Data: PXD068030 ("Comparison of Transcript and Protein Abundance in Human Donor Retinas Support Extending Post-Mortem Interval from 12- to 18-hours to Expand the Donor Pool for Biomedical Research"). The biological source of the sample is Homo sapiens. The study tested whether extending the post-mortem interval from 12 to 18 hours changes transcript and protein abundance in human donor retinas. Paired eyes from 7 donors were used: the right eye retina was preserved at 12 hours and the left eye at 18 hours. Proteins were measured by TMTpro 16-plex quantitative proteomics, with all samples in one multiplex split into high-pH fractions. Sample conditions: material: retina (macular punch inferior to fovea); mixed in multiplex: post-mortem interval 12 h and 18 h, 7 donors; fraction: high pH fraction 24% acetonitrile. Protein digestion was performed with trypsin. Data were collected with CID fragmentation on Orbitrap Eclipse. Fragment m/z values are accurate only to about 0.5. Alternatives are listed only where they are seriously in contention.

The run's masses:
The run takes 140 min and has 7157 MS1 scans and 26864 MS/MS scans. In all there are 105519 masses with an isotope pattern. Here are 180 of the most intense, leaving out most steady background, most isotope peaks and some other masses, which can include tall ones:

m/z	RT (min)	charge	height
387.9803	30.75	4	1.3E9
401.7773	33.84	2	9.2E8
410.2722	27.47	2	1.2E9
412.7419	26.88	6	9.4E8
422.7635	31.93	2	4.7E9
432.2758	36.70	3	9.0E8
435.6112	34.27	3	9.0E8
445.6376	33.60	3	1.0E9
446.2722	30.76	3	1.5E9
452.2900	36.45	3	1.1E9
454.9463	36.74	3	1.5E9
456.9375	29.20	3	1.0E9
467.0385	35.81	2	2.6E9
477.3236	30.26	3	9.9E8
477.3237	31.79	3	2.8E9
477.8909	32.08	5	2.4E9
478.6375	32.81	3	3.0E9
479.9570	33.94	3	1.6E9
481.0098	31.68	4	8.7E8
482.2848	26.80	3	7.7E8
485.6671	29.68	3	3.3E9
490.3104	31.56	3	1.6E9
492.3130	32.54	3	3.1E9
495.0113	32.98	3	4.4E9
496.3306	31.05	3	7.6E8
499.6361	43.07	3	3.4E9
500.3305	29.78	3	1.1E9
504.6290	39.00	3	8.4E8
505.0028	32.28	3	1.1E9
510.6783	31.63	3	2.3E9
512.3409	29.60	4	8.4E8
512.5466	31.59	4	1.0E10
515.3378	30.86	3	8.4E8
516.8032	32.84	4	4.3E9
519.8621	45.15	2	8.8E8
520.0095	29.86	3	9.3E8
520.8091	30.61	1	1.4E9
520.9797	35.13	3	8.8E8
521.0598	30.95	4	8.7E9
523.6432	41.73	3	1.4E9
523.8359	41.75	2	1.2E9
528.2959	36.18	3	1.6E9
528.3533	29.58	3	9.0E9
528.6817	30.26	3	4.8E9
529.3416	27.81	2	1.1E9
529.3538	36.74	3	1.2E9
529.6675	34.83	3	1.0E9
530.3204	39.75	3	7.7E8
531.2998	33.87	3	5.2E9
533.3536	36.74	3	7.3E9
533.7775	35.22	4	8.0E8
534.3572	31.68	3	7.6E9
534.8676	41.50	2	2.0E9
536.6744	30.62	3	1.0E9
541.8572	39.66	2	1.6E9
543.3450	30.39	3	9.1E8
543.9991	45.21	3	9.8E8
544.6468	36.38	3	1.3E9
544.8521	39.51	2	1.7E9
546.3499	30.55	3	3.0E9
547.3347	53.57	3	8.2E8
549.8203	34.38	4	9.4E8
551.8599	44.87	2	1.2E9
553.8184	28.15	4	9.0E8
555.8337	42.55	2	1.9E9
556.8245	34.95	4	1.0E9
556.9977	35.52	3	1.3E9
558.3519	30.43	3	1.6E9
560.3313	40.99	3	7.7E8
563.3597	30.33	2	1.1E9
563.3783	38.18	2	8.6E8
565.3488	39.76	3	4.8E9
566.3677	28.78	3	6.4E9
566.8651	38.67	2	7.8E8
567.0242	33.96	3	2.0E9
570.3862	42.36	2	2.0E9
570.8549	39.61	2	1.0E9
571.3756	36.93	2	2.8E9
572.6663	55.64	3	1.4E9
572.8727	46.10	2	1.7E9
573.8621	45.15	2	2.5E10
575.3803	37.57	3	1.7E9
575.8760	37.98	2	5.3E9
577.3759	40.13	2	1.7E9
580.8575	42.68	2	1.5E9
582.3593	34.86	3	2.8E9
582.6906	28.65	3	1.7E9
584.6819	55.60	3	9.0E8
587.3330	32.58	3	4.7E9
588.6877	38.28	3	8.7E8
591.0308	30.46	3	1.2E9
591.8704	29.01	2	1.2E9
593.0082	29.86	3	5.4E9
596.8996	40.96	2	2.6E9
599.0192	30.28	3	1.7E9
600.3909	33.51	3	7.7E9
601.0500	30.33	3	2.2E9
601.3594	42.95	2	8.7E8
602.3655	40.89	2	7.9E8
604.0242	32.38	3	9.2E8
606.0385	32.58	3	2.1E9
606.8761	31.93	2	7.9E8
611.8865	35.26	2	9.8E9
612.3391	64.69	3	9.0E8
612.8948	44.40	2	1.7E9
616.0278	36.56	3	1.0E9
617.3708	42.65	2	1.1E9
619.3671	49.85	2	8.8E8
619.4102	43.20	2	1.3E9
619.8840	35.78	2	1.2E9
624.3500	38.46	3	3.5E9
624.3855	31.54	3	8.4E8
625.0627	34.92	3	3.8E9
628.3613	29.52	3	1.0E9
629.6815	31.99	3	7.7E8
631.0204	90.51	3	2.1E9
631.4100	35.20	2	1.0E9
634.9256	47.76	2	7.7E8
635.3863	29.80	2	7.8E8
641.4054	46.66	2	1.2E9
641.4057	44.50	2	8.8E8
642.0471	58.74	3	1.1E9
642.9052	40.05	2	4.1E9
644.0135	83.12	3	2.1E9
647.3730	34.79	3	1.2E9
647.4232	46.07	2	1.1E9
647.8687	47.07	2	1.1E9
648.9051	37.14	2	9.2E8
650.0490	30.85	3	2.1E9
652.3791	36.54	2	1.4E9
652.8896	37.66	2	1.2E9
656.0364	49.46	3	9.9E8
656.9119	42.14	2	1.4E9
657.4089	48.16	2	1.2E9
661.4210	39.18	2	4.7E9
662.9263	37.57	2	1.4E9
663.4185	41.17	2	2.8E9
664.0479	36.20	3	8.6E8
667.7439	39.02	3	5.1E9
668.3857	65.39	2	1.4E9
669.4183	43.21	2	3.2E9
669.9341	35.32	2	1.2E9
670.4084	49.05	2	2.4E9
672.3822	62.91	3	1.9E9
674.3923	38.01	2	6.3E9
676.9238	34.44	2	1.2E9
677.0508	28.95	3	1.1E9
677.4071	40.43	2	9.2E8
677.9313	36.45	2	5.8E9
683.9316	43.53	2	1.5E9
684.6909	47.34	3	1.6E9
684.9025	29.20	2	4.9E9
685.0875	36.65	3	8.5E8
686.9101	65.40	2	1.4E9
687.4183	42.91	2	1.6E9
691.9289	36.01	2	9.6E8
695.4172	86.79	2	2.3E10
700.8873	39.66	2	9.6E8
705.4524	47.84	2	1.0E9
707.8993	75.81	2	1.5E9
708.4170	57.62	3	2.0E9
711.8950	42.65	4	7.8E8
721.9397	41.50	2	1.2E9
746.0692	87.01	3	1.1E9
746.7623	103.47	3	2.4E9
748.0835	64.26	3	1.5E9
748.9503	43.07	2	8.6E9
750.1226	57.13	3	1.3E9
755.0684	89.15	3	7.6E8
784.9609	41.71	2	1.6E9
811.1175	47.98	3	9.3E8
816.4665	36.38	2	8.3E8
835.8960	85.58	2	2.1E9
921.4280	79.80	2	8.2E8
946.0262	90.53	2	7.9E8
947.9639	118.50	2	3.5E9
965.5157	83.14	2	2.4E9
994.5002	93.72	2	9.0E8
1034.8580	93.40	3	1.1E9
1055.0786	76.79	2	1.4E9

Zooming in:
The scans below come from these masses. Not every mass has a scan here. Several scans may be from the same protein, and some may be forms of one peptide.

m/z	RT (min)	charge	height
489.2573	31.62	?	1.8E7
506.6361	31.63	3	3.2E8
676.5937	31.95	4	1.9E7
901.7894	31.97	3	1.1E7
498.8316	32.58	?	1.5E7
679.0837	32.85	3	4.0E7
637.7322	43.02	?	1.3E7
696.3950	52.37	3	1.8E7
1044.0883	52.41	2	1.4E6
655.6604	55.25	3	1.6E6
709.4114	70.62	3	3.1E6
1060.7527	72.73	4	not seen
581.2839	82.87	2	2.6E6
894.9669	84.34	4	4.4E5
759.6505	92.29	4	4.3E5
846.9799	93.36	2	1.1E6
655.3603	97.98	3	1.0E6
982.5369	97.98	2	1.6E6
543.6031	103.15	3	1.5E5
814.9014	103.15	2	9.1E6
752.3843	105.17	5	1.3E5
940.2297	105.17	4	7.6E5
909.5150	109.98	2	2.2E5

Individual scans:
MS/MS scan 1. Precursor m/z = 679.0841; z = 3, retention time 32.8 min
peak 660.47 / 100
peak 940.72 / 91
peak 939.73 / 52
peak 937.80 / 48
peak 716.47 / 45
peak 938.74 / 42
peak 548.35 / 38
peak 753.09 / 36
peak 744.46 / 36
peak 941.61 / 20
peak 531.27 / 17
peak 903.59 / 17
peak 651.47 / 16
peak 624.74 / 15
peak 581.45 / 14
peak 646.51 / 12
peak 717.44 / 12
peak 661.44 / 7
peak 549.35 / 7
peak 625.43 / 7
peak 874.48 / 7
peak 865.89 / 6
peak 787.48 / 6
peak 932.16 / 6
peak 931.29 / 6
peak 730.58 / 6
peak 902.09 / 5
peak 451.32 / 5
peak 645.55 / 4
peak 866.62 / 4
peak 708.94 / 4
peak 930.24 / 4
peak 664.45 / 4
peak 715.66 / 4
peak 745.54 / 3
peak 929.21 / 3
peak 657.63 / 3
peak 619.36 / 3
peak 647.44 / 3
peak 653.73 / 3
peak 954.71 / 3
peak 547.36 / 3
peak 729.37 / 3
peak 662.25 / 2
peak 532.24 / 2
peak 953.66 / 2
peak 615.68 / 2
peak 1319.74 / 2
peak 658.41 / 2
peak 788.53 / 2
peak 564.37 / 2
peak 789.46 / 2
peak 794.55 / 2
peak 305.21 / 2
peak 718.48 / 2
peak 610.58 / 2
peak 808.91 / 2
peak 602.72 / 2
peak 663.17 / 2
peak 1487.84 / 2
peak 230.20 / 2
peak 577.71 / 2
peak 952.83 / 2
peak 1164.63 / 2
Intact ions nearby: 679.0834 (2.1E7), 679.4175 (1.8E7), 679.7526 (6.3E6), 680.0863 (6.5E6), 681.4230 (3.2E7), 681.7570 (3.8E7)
Match: [+304.2071]-PEPTK[+304.2071]SAPAPK[+304.2071] (prob. 0.99)
From: Histone H2B type 1-D (H2BC5, P58876)
Labelled peaks: y_1 (451.32) | b_2 (531.27) | b_2 13C (532.24) | y_2 (548.35) | y_2 13C (549.35) | b_5²⁺ (581.45) | y_3 (619.36) | b_6²⁺ (624.74) | b_7-H2O²⁺ (651.47) | b_7²⁺ (660.47) | b_8²⁺ (708.94) | y_4 (716.47) | y_4 13C (717.44) | b_4 (729.37) | b_9²⁺ (744.46) | y_9²⁺ (753.09) | y_5 (787.48) | y_5 13C (788.53) | y_6 (874.48) | b_7 (1319.74) | b_9 (1487.84)

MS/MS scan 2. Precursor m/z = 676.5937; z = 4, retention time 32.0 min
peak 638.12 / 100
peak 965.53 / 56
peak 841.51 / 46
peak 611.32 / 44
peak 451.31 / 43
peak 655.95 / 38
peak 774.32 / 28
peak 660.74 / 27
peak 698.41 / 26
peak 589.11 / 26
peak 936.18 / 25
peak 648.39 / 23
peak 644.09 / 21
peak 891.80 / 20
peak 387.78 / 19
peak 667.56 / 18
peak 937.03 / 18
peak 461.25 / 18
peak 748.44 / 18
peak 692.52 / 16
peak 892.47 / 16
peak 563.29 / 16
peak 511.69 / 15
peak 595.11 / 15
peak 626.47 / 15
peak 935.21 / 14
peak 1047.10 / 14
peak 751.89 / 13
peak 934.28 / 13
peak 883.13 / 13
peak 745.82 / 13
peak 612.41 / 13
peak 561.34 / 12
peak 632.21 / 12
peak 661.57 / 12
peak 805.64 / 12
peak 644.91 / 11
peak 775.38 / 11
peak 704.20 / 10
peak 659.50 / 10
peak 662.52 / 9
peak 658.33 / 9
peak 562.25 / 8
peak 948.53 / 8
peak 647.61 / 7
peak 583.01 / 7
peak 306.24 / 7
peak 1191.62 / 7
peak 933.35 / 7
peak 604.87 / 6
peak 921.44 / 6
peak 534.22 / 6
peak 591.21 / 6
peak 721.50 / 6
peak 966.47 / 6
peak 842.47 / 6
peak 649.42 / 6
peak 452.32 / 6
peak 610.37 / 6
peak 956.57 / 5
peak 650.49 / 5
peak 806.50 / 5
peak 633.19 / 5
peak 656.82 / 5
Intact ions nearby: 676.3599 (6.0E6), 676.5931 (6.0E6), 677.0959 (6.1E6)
Match: [+304.2071]-SENK[+304.2071]NEGQDATM[+15.9949]YC[+57.0215]K[+304.2071] (prob. 0.99)
From: Neuroplastin (NPTN, Q9Y639)
Labelled peaks: y_2²⁺ (306.24) | y_3²⁺ (387.78) | y_1 (451.31) | y_1 13C (452.32) | y_4²⁺ (461.25) | y_5²⁺ (511.69) | b_4²⁺ (534.22) | y_7²⁺ (604.87) | y_2 (611.32) | y_2 13C (612.41) | b_6²⁺ (655.95) | b_8²⁺ (748.44) | y_3 (774.32) | y_3 13C (775.38) | b_10²⁺ (841.51) | b_11-H2O²⁺ (883.13) | b_11²⁺ (891.80) | y_4 (921.44) | b_12-H2O²⁺ (956.57) | b_12²⁺ (965.53) | b_13²⁺ (1047.10)

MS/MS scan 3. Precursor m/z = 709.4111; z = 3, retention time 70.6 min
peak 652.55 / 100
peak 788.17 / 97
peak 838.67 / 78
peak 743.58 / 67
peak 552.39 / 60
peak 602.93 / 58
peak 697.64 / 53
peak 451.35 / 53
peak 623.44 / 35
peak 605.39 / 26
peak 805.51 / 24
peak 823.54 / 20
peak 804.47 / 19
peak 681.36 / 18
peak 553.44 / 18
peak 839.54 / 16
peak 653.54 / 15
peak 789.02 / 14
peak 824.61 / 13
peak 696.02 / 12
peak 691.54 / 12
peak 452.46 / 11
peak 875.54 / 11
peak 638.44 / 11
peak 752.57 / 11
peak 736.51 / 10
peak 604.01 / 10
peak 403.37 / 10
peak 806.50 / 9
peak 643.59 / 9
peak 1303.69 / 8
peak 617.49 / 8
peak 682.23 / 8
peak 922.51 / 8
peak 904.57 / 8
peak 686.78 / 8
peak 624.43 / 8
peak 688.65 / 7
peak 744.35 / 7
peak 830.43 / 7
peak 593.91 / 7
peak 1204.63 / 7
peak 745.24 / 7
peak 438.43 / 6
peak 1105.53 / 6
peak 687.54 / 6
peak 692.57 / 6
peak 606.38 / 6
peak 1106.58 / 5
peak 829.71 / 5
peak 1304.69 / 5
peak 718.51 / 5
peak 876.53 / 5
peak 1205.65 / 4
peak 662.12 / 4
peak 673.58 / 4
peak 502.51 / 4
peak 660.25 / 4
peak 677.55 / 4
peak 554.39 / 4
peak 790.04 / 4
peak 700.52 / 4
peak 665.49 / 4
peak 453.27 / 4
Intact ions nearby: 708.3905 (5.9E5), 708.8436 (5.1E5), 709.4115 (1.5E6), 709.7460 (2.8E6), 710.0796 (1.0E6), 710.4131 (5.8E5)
Match: [+304.2071]-GVETIAN[+0.9840]DVVSLATK[+304.2071] (prob. 0.95)
From: Dihydrolipoyllysine-residue acetyltransferase component of pyruvate dehydrogenase complex, mitochondrial (DLAT, P10515)
Labelled peaks: y_1 (451.35) | y_1 13C (452.46) | y_2 (552.39) | b_9-H2O²⁺ (593.91) | b_9²⁺ (602.93) | y_3-H2O (605.39) | y_9-H2O²⁺ (617.49) | y_3 (623.44) | y_3 13C (624.43) | b_10-H2O²⁺ (643.59) | b_10²⁺ (652.55) | y_10²⁺ (662.12) | b_4 (691.54) | b_4 13C (692.57) | b_11²⁺ (696.02) | y_4 (736.51) | b_12-H2O²⁺ (743.58) | b_12²⁺ (752.57) | b_13²⁺ (788.17) | b_5 (804.47) | y_5-H2O (805.51) | y_5 (823.54) | y_5 13C (824.61) | b_14²⁺ (838.67) | b_6 (875.54) | b_6 13C (876.53) | y_6-H2O (904.57) | y_6 (922.51) | b_8 (1105.53) | b_8 13C (1106.58) | b_9 (1204.63) | b_9 13C (1205.65) | b_10 (1303.69) | b_10 13C (1304.69)

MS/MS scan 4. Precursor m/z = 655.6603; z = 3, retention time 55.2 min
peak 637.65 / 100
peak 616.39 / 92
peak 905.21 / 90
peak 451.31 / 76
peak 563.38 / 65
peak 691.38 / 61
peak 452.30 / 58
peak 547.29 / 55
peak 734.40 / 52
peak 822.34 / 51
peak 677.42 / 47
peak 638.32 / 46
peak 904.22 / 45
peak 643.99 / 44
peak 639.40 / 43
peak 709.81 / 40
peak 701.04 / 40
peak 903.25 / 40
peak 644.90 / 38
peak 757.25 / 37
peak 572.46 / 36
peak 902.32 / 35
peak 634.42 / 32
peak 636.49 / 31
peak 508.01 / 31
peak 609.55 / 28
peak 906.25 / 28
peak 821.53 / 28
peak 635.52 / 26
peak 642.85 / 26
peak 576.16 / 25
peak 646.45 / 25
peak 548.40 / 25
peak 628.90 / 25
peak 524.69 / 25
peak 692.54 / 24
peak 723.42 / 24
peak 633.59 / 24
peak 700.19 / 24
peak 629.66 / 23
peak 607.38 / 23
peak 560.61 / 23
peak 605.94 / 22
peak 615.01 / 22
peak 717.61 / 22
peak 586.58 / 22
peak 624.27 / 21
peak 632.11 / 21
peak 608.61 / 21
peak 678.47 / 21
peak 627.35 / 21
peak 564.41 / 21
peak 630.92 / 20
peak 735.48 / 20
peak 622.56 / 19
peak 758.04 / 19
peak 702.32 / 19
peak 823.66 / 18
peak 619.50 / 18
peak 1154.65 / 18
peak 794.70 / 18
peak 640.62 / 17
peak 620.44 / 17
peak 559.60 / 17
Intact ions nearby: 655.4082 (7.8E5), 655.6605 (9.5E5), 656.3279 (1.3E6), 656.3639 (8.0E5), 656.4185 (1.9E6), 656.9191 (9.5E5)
Match: [+304.2071]-FPQGPPSQMGSPMGSR (prob. 0.90)
From: Paraspeckle component 1 (PSPC1, Q8WXF1)
Labelled peaks: y_5 (547.29) | y_5 13C (548.40) | b_8-H2O²⁺ (563.38) | b_8²⁺ (572.46) | y_12²⁺ (616.39) | b_9-H2O²⁺ (628.90) | y_6 (634.42) | b_9²⁺ (638.32) | b_3 (677.42) | b_3 13C (678.47) | y_7 (691.38) | y_7 13C (692.54) | b_11-H2O²⁺ (701.04) | b_11²⁺ (709.81) | b_4 (734.40) | b_4 13C (735.48) | y_15²⁺ (757.25) | y_8 (822.34)

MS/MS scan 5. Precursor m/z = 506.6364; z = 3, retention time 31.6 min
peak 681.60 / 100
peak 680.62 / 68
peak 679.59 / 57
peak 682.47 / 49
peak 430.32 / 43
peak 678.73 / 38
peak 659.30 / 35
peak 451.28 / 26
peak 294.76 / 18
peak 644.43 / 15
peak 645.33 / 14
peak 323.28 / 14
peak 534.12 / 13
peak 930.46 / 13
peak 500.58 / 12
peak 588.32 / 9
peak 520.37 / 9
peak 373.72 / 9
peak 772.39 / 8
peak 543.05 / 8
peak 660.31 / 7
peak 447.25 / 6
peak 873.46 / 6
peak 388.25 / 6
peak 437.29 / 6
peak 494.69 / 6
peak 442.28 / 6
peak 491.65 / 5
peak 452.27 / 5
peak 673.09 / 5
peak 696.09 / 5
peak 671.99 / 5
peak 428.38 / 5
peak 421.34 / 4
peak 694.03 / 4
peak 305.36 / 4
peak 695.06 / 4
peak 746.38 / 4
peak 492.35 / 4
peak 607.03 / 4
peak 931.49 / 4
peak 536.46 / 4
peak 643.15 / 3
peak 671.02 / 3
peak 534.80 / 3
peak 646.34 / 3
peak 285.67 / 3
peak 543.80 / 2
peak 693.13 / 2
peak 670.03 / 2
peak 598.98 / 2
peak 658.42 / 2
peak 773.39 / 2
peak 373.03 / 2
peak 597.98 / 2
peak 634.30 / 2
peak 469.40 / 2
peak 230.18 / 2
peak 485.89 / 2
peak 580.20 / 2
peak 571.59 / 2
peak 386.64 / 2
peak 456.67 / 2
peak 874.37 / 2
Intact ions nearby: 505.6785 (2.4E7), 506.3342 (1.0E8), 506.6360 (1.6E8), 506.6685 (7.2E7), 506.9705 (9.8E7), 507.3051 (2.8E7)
Match: [+304.2071]-AAPDITGHK[+304.2071] (prob. 0.99)
From: Neuroplastin (NPTN, Q9Y639)
Labelled peaks: y_2²⁺ (294.76) | y_3²⁺ (323.28) | y_4²⁺ (373.72) | y_5²⁺ (430.32) | b_6²⁺ (437.29) | b_2 (447.25) | y_1 (451.28) | y_1 13C (452.27) | p-H2O³⁺ (500.58) | b_8²⁺ (534.12) | y_2 (588.32) | y_3 (645.33) | y_3 13C (646.34) | b_4 (659.30) | b_4 13C (660.31) | y_4 (746.38) | b_5 (772.39) | b_5 13C (773.39) | b_6 (873.46) | b_6 13C (874.37) | b_7 (930.46) | b_7 13C (931.49)

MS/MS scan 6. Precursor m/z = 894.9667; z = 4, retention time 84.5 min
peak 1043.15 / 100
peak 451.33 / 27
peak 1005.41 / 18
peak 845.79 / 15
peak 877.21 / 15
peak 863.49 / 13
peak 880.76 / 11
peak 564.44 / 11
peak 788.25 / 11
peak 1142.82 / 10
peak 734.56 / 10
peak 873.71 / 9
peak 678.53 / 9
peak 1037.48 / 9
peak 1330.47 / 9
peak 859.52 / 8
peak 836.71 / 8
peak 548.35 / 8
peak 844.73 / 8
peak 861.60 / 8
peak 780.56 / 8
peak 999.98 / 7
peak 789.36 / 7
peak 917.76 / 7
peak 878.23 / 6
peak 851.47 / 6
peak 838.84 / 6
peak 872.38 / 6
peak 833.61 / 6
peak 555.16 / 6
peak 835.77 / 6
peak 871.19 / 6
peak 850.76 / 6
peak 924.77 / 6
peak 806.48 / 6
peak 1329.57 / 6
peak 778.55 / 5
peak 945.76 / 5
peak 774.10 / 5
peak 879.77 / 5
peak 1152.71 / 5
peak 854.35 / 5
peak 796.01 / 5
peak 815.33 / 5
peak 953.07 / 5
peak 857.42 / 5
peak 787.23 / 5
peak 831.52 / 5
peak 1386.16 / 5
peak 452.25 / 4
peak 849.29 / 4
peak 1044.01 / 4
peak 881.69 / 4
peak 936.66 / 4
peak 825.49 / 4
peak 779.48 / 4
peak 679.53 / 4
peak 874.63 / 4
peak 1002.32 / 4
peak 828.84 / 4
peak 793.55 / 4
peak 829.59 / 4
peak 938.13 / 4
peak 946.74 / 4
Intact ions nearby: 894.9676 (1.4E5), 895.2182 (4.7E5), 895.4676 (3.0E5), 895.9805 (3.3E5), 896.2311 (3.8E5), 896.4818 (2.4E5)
Match: [+304.2071]-NLLEVSEVEQELAC[+57.0215]QNDHSSALQNIK[+304.2071] (prob. 0.90)
From: Vacuolar protein sorting-associated protein 45 (VPS45, Q9NRW7)
Labelled peaks: y_1 (451.33) | y_1 13C (452.25) | y_2 (564.44) | y_3 (678.53) | y_3 13C (679.53) | y_4 (806.48) | b_12²⁺ (844.73) | b_5 (873.71) | b_5 13C (874.63) | y_14²⁺ (945.76) | y_15²⁺ (1002.32) | b_25³⁺ (1043.15)

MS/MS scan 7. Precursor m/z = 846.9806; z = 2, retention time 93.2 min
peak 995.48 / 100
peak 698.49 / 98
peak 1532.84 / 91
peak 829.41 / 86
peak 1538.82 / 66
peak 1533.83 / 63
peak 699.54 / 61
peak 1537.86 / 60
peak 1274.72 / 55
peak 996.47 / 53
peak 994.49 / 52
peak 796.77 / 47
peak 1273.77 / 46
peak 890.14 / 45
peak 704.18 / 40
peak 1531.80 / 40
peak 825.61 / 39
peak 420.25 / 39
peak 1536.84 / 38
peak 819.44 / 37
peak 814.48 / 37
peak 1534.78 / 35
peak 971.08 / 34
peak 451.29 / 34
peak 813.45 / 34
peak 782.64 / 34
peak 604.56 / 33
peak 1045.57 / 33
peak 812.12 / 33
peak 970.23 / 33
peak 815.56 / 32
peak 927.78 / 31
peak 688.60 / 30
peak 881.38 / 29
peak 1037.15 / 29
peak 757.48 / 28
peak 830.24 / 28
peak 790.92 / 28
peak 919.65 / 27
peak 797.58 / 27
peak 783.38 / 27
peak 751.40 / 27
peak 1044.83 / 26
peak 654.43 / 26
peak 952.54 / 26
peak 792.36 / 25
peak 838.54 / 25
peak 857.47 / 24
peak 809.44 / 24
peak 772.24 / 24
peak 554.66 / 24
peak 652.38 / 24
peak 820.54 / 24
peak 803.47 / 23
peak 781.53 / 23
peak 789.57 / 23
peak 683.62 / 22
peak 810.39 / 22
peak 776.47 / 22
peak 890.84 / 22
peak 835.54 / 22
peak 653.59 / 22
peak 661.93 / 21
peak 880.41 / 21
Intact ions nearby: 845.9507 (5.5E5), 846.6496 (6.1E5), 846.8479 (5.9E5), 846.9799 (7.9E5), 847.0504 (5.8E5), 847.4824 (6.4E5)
Match: [+304.2071]-DTMVEDLVVLVR (prob. 0.90)
From: Complement component C8 beta chain (C8B, P07358)
Labelled peaks: b_1 (420.25) | b_3 (652.38) | y_6 (698.49) | b_4 (751.40) | y_7 (813.45) | b_5 (880.41) | b_6 (995.48) | b_6 13C (996.47) | y_11 (1273.77)

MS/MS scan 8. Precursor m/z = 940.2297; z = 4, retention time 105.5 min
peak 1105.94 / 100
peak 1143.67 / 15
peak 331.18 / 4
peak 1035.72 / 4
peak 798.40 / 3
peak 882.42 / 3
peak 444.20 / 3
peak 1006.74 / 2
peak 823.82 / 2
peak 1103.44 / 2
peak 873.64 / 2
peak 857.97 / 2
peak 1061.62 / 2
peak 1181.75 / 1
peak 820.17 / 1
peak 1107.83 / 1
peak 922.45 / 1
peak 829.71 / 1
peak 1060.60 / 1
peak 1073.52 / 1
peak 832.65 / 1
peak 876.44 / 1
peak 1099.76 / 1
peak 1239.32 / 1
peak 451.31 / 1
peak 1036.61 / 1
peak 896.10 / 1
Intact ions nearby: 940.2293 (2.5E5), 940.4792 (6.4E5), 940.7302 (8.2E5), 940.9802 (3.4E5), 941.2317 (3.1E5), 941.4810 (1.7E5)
Match: C[+57.0215]GLLPISPEALSLGEVAYHDYHGILVDEEEK[+304.2071] (prob. 0.90)
From: Alpha-adducin (ADD1, P35611)
Labelled peaks: b_3 (331.18) | b_4 (444.20) | y_24³⁺ (1006.74) | y_27³⁺ (1105.94) | b_21²⁺ (1143.67)

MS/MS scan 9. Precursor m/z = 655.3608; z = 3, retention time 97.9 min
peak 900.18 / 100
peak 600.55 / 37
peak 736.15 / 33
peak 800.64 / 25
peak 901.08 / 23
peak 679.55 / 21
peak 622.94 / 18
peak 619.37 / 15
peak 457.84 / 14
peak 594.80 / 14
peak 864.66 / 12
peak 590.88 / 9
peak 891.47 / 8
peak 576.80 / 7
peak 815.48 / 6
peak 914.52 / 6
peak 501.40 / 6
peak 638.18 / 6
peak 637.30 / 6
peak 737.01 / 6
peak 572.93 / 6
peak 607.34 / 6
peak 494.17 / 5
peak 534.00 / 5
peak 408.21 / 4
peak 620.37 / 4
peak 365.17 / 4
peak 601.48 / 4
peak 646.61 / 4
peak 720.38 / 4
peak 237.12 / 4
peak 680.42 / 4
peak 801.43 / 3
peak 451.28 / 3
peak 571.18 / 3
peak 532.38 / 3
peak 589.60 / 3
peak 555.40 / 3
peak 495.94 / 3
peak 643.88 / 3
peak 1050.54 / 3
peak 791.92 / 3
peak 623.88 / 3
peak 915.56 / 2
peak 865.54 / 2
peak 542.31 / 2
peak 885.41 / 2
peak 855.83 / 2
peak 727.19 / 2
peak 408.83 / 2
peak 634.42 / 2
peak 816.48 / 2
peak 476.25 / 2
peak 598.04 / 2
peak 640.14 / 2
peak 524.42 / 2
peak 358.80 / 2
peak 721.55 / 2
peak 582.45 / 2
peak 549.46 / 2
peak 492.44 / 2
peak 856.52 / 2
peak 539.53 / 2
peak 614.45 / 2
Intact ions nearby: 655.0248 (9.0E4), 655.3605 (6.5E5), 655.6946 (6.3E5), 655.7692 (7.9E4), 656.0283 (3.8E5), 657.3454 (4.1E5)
Match: [+304.2071]-NLSPVVSNELLEQAF (prob. 0.90)
From: Paraspeckle component 1 (PSPC1, Q8WXF1)
Labelled peaks: y_2 (237.12) | y_3 (365.17) | b_6²⁺ (457.84) | y_4-H2O (476.25) | y_4 (494.17) | b_7²⁺ (501.40) | b_2 (532.38) | y_5 (607.34) | b_3 (619.37) | b_3 13C (620.37) | b_9²⁺ (622.94) | b_10²⁺ (679.55) | y_6 (720.38) | y_6 13C (721.55) | b_11²⁺ (736.15) | b_12²⁺ (800.64) | b_5 (815.48) | b_5 13C (816.48) | b_13²⁺ (864.66) | b_14-H2O²⁺ or b_14-NH3²⁺ (891.47) | b_14²⁺ (900.18) | b_6 (914.52) | b_6 13C (915.56) | y_9 (1050.54)

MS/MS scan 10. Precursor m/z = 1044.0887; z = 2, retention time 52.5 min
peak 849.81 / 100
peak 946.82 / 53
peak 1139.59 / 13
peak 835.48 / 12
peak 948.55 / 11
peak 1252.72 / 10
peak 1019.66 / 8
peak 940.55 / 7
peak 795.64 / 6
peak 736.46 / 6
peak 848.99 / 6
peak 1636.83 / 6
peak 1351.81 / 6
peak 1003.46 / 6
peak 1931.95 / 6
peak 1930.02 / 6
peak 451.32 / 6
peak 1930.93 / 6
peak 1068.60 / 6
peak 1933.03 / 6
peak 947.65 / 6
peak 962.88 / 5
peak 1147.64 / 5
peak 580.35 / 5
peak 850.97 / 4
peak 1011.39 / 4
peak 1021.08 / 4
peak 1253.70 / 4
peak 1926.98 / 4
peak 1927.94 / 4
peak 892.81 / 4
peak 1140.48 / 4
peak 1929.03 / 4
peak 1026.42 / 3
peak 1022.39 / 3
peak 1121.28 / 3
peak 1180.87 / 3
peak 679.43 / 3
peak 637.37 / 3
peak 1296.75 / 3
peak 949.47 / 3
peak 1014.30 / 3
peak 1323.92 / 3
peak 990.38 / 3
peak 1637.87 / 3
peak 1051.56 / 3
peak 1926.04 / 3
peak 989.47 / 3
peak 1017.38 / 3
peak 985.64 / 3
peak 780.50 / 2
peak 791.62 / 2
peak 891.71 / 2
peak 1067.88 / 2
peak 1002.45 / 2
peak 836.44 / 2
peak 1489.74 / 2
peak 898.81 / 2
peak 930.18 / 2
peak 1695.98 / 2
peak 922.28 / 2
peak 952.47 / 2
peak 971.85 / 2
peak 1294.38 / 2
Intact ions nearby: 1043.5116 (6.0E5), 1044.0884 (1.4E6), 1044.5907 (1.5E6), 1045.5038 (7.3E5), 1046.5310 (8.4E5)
Match: [+304.2071]-SSGTVVLAQC[+57.0215]TVEK[+304.2071] (prob. 0.99)
From: Copine-6 (CPNE6, O95741)
Labelled peaks: y_2 (580.35) | b_4 (637.37) | y_3 (679.43) | b_5 (736.46) | y_4 (780.50) | b_6 (835.48) | b_6 13C (836.44) | y_5 (940.55) | b_7 (948.55) | b_7 13C (949.47) | b_8 (1019.66) | y_6-NH3 (1051.56) | y_6 (1068.60) | y_7 (1139.59) | y_7 13C (1140.48) | b_9 (1147.64) | y_8 (1252.72) | y_8 13C (1253.70) | y_9 (1351.81) | b_12-H2O (1489.74) | b_13 (1636.83) | b_13 13C (1637.87) | y_13 (1695.98)

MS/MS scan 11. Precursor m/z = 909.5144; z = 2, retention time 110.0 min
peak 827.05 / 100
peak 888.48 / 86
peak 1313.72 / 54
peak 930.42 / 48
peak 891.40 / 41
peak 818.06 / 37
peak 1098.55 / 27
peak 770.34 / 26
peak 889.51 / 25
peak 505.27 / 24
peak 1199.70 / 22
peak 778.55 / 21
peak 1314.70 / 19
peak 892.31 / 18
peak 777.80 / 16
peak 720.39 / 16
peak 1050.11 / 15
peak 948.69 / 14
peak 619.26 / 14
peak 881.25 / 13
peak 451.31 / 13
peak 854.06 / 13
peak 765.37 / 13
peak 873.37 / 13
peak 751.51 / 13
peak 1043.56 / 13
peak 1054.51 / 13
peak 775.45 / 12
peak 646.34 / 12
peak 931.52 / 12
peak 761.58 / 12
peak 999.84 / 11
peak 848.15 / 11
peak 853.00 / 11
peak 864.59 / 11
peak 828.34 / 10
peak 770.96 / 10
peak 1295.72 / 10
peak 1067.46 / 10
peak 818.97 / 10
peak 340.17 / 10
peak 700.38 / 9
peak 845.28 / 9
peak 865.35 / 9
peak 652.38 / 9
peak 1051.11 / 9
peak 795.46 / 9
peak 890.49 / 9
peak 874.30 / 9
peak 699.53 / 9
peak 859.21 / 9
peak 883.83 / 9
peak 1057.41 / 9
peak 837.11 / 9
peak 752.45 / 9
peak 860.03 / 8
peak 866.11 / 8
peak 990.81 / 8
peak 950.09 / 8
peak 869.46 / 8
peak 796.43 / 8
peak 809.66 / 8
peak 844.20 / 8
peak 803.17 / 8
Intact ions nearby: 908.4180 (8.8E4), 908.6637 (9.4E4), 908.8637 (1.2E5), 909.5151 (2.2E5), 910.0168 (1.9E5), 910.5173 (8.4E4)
Match: [+304.2071]-EVIELPLTNPELF (prob. 0.99)
From: 26S proteasome regulatory subunit 10B (PSMC6, P62333)
Labelled peaks: y_4 or a_2 (505.27) | y_5 (619.26) | b_3 (646.34) | y_6 (720.39) | b_4 (775.45) | b_5 (888.48) | b_5 13C (889.51) | y_8 (930.42) | y_8 13C (931.52) | y_9 (1043.56) | b_7 (1098.55) | b_8 (1199.70) | b_9-H2O (1295.72) | b_9 (1313.72) | b_9 13C (1314.70)

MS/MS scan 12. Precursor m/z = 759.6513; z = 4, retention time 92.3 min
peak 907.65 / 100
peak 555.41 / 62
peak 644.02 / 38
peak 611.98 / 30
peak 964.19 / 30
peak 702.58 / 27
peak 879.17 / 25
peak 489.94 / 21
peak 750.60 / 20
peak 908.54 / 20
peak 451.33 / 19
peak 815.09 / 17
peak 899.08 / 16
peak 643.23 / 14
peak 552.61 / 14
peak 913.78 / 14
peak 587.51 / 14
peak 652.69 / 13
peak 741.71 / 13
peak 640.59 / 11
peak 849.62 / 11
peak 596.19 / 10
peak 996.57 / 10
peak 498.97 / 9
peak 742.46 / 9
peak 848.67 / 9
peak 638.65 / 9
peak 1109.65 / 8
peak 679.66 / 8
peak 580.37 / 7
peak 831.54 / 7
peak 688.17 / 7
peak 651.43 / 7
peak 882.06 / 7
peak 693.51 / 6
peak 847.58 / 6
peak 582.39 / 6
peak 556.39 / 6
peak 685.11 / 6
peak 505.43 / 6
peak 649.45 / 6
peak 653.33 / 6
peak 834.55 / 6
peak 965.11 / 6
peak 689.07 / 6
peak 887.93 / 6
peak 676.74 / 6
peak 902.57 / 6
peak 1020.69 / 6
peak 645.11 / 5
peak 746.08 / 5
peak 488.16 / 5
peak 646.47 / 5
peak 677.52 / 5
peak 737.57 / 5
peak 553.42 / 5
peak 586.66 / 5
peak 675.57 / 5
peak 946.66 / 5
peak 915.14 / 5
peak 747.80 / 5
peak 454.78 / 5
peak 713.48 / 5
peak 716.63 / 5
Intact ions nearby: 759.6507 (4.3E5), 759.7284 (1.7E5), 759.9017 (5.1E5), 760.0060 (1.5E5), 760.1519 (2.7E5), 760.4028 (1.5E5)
Match: [+304.2071]-NTEISFILGQEFDEVTADDRK[+304.2071] (prob. 0.99)
From: Fatty acid-binding protein, adipocyte (FABP4, P15090)
Labelled peaks: y_1 (451.33) | b_6²⁺ (498.97) | b_8²⁺ (611.98) | b_9²⁺ (640.59) | y_14³⁺ (643.23) | b_3 (649.45) | y_10²⁺ (750.60) | y_11²⁺ (815.09) | b_5-H2O (831.54) | b_5 (849.62) | y_12²⁺ (879.17) | y_13²⁺ (907.65) | y_14²⁺ (964.19) | b_6 (996.57) | y_15²⁺ (1020.69) | b_7 (1109.65)

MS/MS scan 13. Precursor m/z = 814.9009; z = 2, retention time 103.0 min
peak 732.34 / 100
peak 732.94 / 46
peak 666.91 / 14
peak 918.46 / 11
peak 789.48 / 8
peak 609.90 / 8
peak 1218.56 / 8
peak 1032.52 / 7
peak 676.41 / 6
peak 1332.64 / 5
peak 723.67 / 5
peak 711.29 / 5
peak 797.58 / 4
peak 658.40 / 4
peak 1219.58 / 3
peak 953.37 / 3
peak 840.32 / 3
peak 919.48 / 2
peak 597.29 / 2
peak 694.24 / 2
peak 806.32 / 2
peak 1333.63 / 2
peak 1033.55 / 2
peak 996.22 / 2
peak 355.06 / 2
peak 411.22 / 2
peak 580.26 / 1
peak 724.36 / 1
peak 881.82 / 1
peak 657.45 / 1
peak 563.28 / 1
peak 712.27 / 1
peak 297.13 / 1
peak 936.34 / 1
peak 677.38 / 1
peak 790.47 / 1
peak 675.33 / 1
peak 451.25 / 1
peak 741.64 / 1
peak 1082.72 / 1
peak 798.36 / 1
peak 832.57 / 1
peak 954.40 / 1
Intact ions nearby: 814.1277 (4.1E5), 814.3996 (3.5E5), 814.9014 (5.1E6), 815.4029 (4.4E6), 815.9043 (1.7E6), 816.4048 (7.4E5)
Match: [+304.2071]-EEILENWNMF (prob. 0.99)
From: Reticulocalbin-1 (RCN1, Q15293)
Labelled peaks: y_2 (297.13) | b_2 (563.28) | y_4 (597.29) | b_3-H2O (658.40) | b_3 (676.41) | b_3 13C (677.38) | y_5-NH3 (694.24) | y_5 (711.29) | y_5 13C (712.27) | b_4 (789.48) | b_4 13C (790.47) | y_6 (840.32) | b_5 (918.46) | b_5 13C (919.48) | y_7 (953.37) | y_7 13C (954.40) | b_6 (1032.52) | b_6 13C (1033.55) | b_7 (1218.56) | b_7 13C (1219.58) | b_8 (1332.64) | b_8 13C (1333.63)

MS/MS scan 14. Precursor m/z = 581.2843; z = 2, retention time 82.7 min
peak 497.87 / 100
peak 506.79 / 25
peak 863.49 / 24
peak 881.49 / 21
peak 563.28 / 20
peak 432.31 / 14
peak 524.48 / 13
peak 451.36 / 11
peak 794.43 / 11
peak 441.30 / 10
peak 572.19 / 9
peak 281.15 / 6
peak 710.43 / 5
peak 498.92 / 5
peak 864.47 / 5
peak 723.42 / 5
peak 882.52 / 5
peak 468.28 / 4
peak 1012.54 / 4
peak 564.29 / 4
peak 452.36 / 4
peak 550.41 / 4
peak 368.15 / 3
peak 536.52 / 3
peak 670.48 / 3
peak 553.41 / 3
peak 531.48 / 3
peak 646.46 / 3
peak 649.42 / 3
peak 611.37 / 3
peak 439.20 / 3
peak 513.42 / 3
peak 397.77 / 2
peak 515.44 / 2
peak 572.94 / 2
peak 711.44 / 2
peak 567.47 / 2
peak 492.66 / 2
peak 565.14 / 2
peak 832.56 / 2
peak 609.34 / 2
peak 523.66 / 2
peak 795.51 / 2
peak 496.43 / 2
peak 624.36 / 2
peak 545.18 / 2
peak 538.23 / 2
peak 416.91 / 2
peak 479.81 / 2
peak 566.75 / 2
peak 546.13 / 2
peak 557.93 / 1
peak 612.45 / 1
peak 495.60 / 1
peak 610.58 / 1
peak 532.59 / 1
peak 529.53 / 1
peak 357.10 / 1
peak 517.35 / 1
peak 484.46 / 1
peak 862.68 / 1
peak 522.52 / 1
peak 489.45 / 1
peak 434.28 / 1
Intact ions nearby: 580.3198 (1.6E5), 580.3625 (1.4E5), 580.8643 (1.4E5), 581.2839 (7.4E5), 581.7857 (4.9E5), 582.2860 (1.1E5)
Match: [+304.2071]-GFDVASMM (prob. 0.98)
From: Dihydrolipoyllysine-residue acetyltransferase component of pyruvate dehydrogenase complex, mitochondrial (DLAT, P10515)
Labelled peaks: y_2 (281.15) | y_3 (368.15) | y_4 (439.20) | p-H2O²⁺ (572.19) | b_4 (723.42) | b_5 (794.43) | b_5 13C (795.51) | b_6-H2O (863.49) | b_6-H2O 13C (864.47) | b_6 (881.49) | b_6 13C (882.52) | b_7 (1012.54)

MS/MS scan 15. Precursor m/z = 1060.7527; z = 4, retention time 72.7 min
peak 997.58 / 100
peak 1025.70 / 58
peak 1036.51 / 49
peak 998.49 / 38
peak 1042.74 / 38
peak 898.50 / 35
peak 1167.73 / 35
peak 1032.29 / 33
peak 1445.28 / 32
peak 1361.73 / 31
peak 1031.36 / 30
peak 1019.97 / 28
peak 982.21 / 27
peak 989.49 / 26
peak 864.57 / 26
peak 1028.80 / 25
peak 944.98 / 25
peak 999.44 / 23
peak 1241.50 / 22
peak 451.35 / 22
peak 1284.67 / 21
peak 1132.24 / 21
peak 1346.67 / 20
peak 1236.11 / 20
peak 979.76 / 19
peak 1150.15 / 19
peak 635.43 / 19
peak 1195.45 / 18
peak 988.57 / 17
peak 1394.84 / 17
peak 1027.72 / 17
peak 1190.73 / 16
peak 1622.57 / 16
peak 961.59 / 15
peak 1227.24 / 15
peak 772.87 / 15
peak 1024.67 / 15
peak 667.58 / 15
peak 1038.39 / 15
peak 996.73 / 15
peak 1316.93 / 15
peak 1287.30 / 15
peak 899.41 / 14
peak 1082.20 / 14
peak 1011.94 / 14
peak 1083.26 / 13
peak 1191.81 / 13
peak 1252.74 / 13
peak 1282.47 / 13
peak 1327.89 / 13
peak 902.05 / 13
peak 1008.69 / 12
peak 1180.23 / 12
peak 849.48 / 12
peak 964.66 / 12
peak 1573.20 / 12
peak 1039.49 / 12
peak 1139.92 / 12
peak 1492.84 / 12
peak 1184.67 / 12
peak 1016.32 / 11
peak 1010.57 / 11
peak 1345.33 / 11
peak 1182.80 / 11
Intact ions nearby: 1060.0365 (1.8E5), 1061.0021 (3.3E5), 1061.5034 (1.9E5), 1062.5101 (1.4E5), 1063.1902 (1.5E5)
Match: [+304.2071]-YSDVEVPASVTGYSFASDGDSGTC[+57.0215]S[+79.9663]PLRHSFQK[+304.2071] (prob. 0.60); alternatively [+304.2071]-YSDVEVPASVTGYSFASDGDSGTC[+57.0215]SPLRHS[+79.9663]FQK[+304.2071] (prob. 0.20); alternatively [+304.2071]-YSDVEVPASVTGYSFASDGDS[+79.9663]GTC[+57.0215]SPLRHSFQK[+304.2071] (prob. 0.10); alternatively [+304.2071]-YSDVEVPASVTGYSFASDGDSGT[+79.9663]C[+57.0215]SPLRHSFQK[+304.2071] (prob. 0.10)
Same sequence; the site is what is uncertain.
From: Alpha-adducin (ADD1, P35611)
Labelled peaks under the best match: y_1 (451.35) | b_5 (898.50) | b_5 13C (899.41) | y_15-H3PO4²⁺ (982.21) | b_16²⁺ (989.49) | b_6 (997.58) | b_6 13C (998.49) | p-H3PO4⁴⁺ (1036.51) | y_17²⁺ (1132.24) | y_18²⁺ (1167.73) | y_19²⁺ (1241.50) | b_9 (1252.74) | y_20²⁺ (1284.67) | y_8 (1316.93) | y_22²⁺ (1394.84) | y_23²⁺ (1445.28) | y_27²⁺ (1622.57)

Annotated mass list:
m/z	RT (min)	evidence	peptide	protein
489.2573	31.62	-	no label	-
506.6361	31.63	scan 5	[+304.2071]-AAPDITGHK[+304.2071]	NPTN
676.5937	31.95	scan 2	[+304.2071]-SENK[+304.2071]NEGQDATM[+15.9949]YC[+57.0215]K[+304.2071]	NPTN
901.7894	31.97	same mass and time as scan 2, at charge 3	[+304.2071]-SENK[+304.2071]NEGQDATM[+15.9949]YC[+57.0215]K[+304.2071]	NPTN
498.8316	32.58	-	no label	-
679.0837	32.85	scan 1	[+304.2071]-PEPTK[+304.2071]SAPAPK[+304.2071]	H2BC5
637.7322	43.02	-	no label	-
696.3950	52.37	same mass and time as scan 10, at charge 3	[+304.2071]-SSGTVVLAQC[+57.0215]TVEK[+304.2071]	CPNE6
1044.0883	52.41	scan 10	[+304.2071]-SSGTVVLAQC[+57.0215]TVEK[+304.2071]	CPNE6
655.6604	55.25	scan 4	[+304.2071]-FPQGPPSQMGSPMGSR	PSPC1
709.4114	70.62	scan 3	[+304.2071]-GVETIAN[+0.9840]DVVSLATK[+304.2071]	DLAT
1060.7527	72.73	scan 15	[+304.2071]-YSDVEVPASVTGYSFASDGDSGTC[+57.0215]S[+79.9663]PLRHSFQK[+304.2071] (site uncertain)	ADD1
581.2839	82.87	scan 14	[+304.2071]-GFDVASMM	DLAT
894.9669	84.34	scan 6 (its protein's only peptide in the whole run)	[+304.2071]-NLLEVSEVEQELAC[+57.0215]QNDHSSALQNIK[+304.2071]	VPS45 (rests on one peptide)
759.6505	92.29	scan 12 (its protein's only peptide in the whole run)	[+304.2071]-NTEISFILGQEFDEVTADDRK[+304.2071]	FABP4 (rests on one peptide)
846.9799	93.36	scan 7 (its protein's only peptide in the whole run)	[+304.2071]-DTMVEDLVVLVR	C8B (rests on one peptide)
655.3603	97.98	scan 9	[+304.2071]-NLSPVVSNELLEQAF	PSPC1
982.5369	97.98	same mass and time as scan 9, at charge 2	[+304.2071]-NLSPVVSNELLEQAF	PSPC1
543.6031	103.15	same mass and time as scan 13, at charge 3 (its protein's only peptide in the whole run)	[+304.2071]-EEILENWNMF	RCN1 (rests on one peptide)
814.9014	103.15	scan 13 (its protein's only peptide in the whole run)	[+304.2071]-EEILENWNMF	RCN1 (rests on one peptide)
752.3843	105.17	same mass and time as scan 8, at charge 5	C[+57.0215]GLLPISPEALSLGEVAYHDYHGILVDEEEK[+304.2071]	ADD1
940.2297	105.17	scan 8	C[+57.0215]GLLPISPEALSLGEVAYHDYHGILVDEEEK[+304.2071]	ADD1
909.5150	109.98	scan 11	[+304.2071]-EVIELPLTNPELF	PSMC6

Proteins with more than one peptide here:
- Scans 2 and 5: 2 peptides of Neuroplastin (NPTN, Q9Y639). These scans cover residues 236-244 and 246-260 of its 398 residues.
- Scans 3 and 14: 2 peptides of Dihydrolipoyllysine-residue acetyltransferase component of pyruvate dehydrogenase complex, mitochondrial (DLAT, P10515). These scans cover residues 533-547 and 605-612 of its 647 residues.
- Scans 4 and 9: 2 peptides of Paraspeckle component 1 (PSPC1, Q8WXF1). These scans cover residues 162-176 and 467-482 of its 523 residues.
- Scans 8 and 15: 2 peptides of Alpha-adducin (ADD1, P35611). These scans cover residues 253-283 and 407-439 of its 737 residues.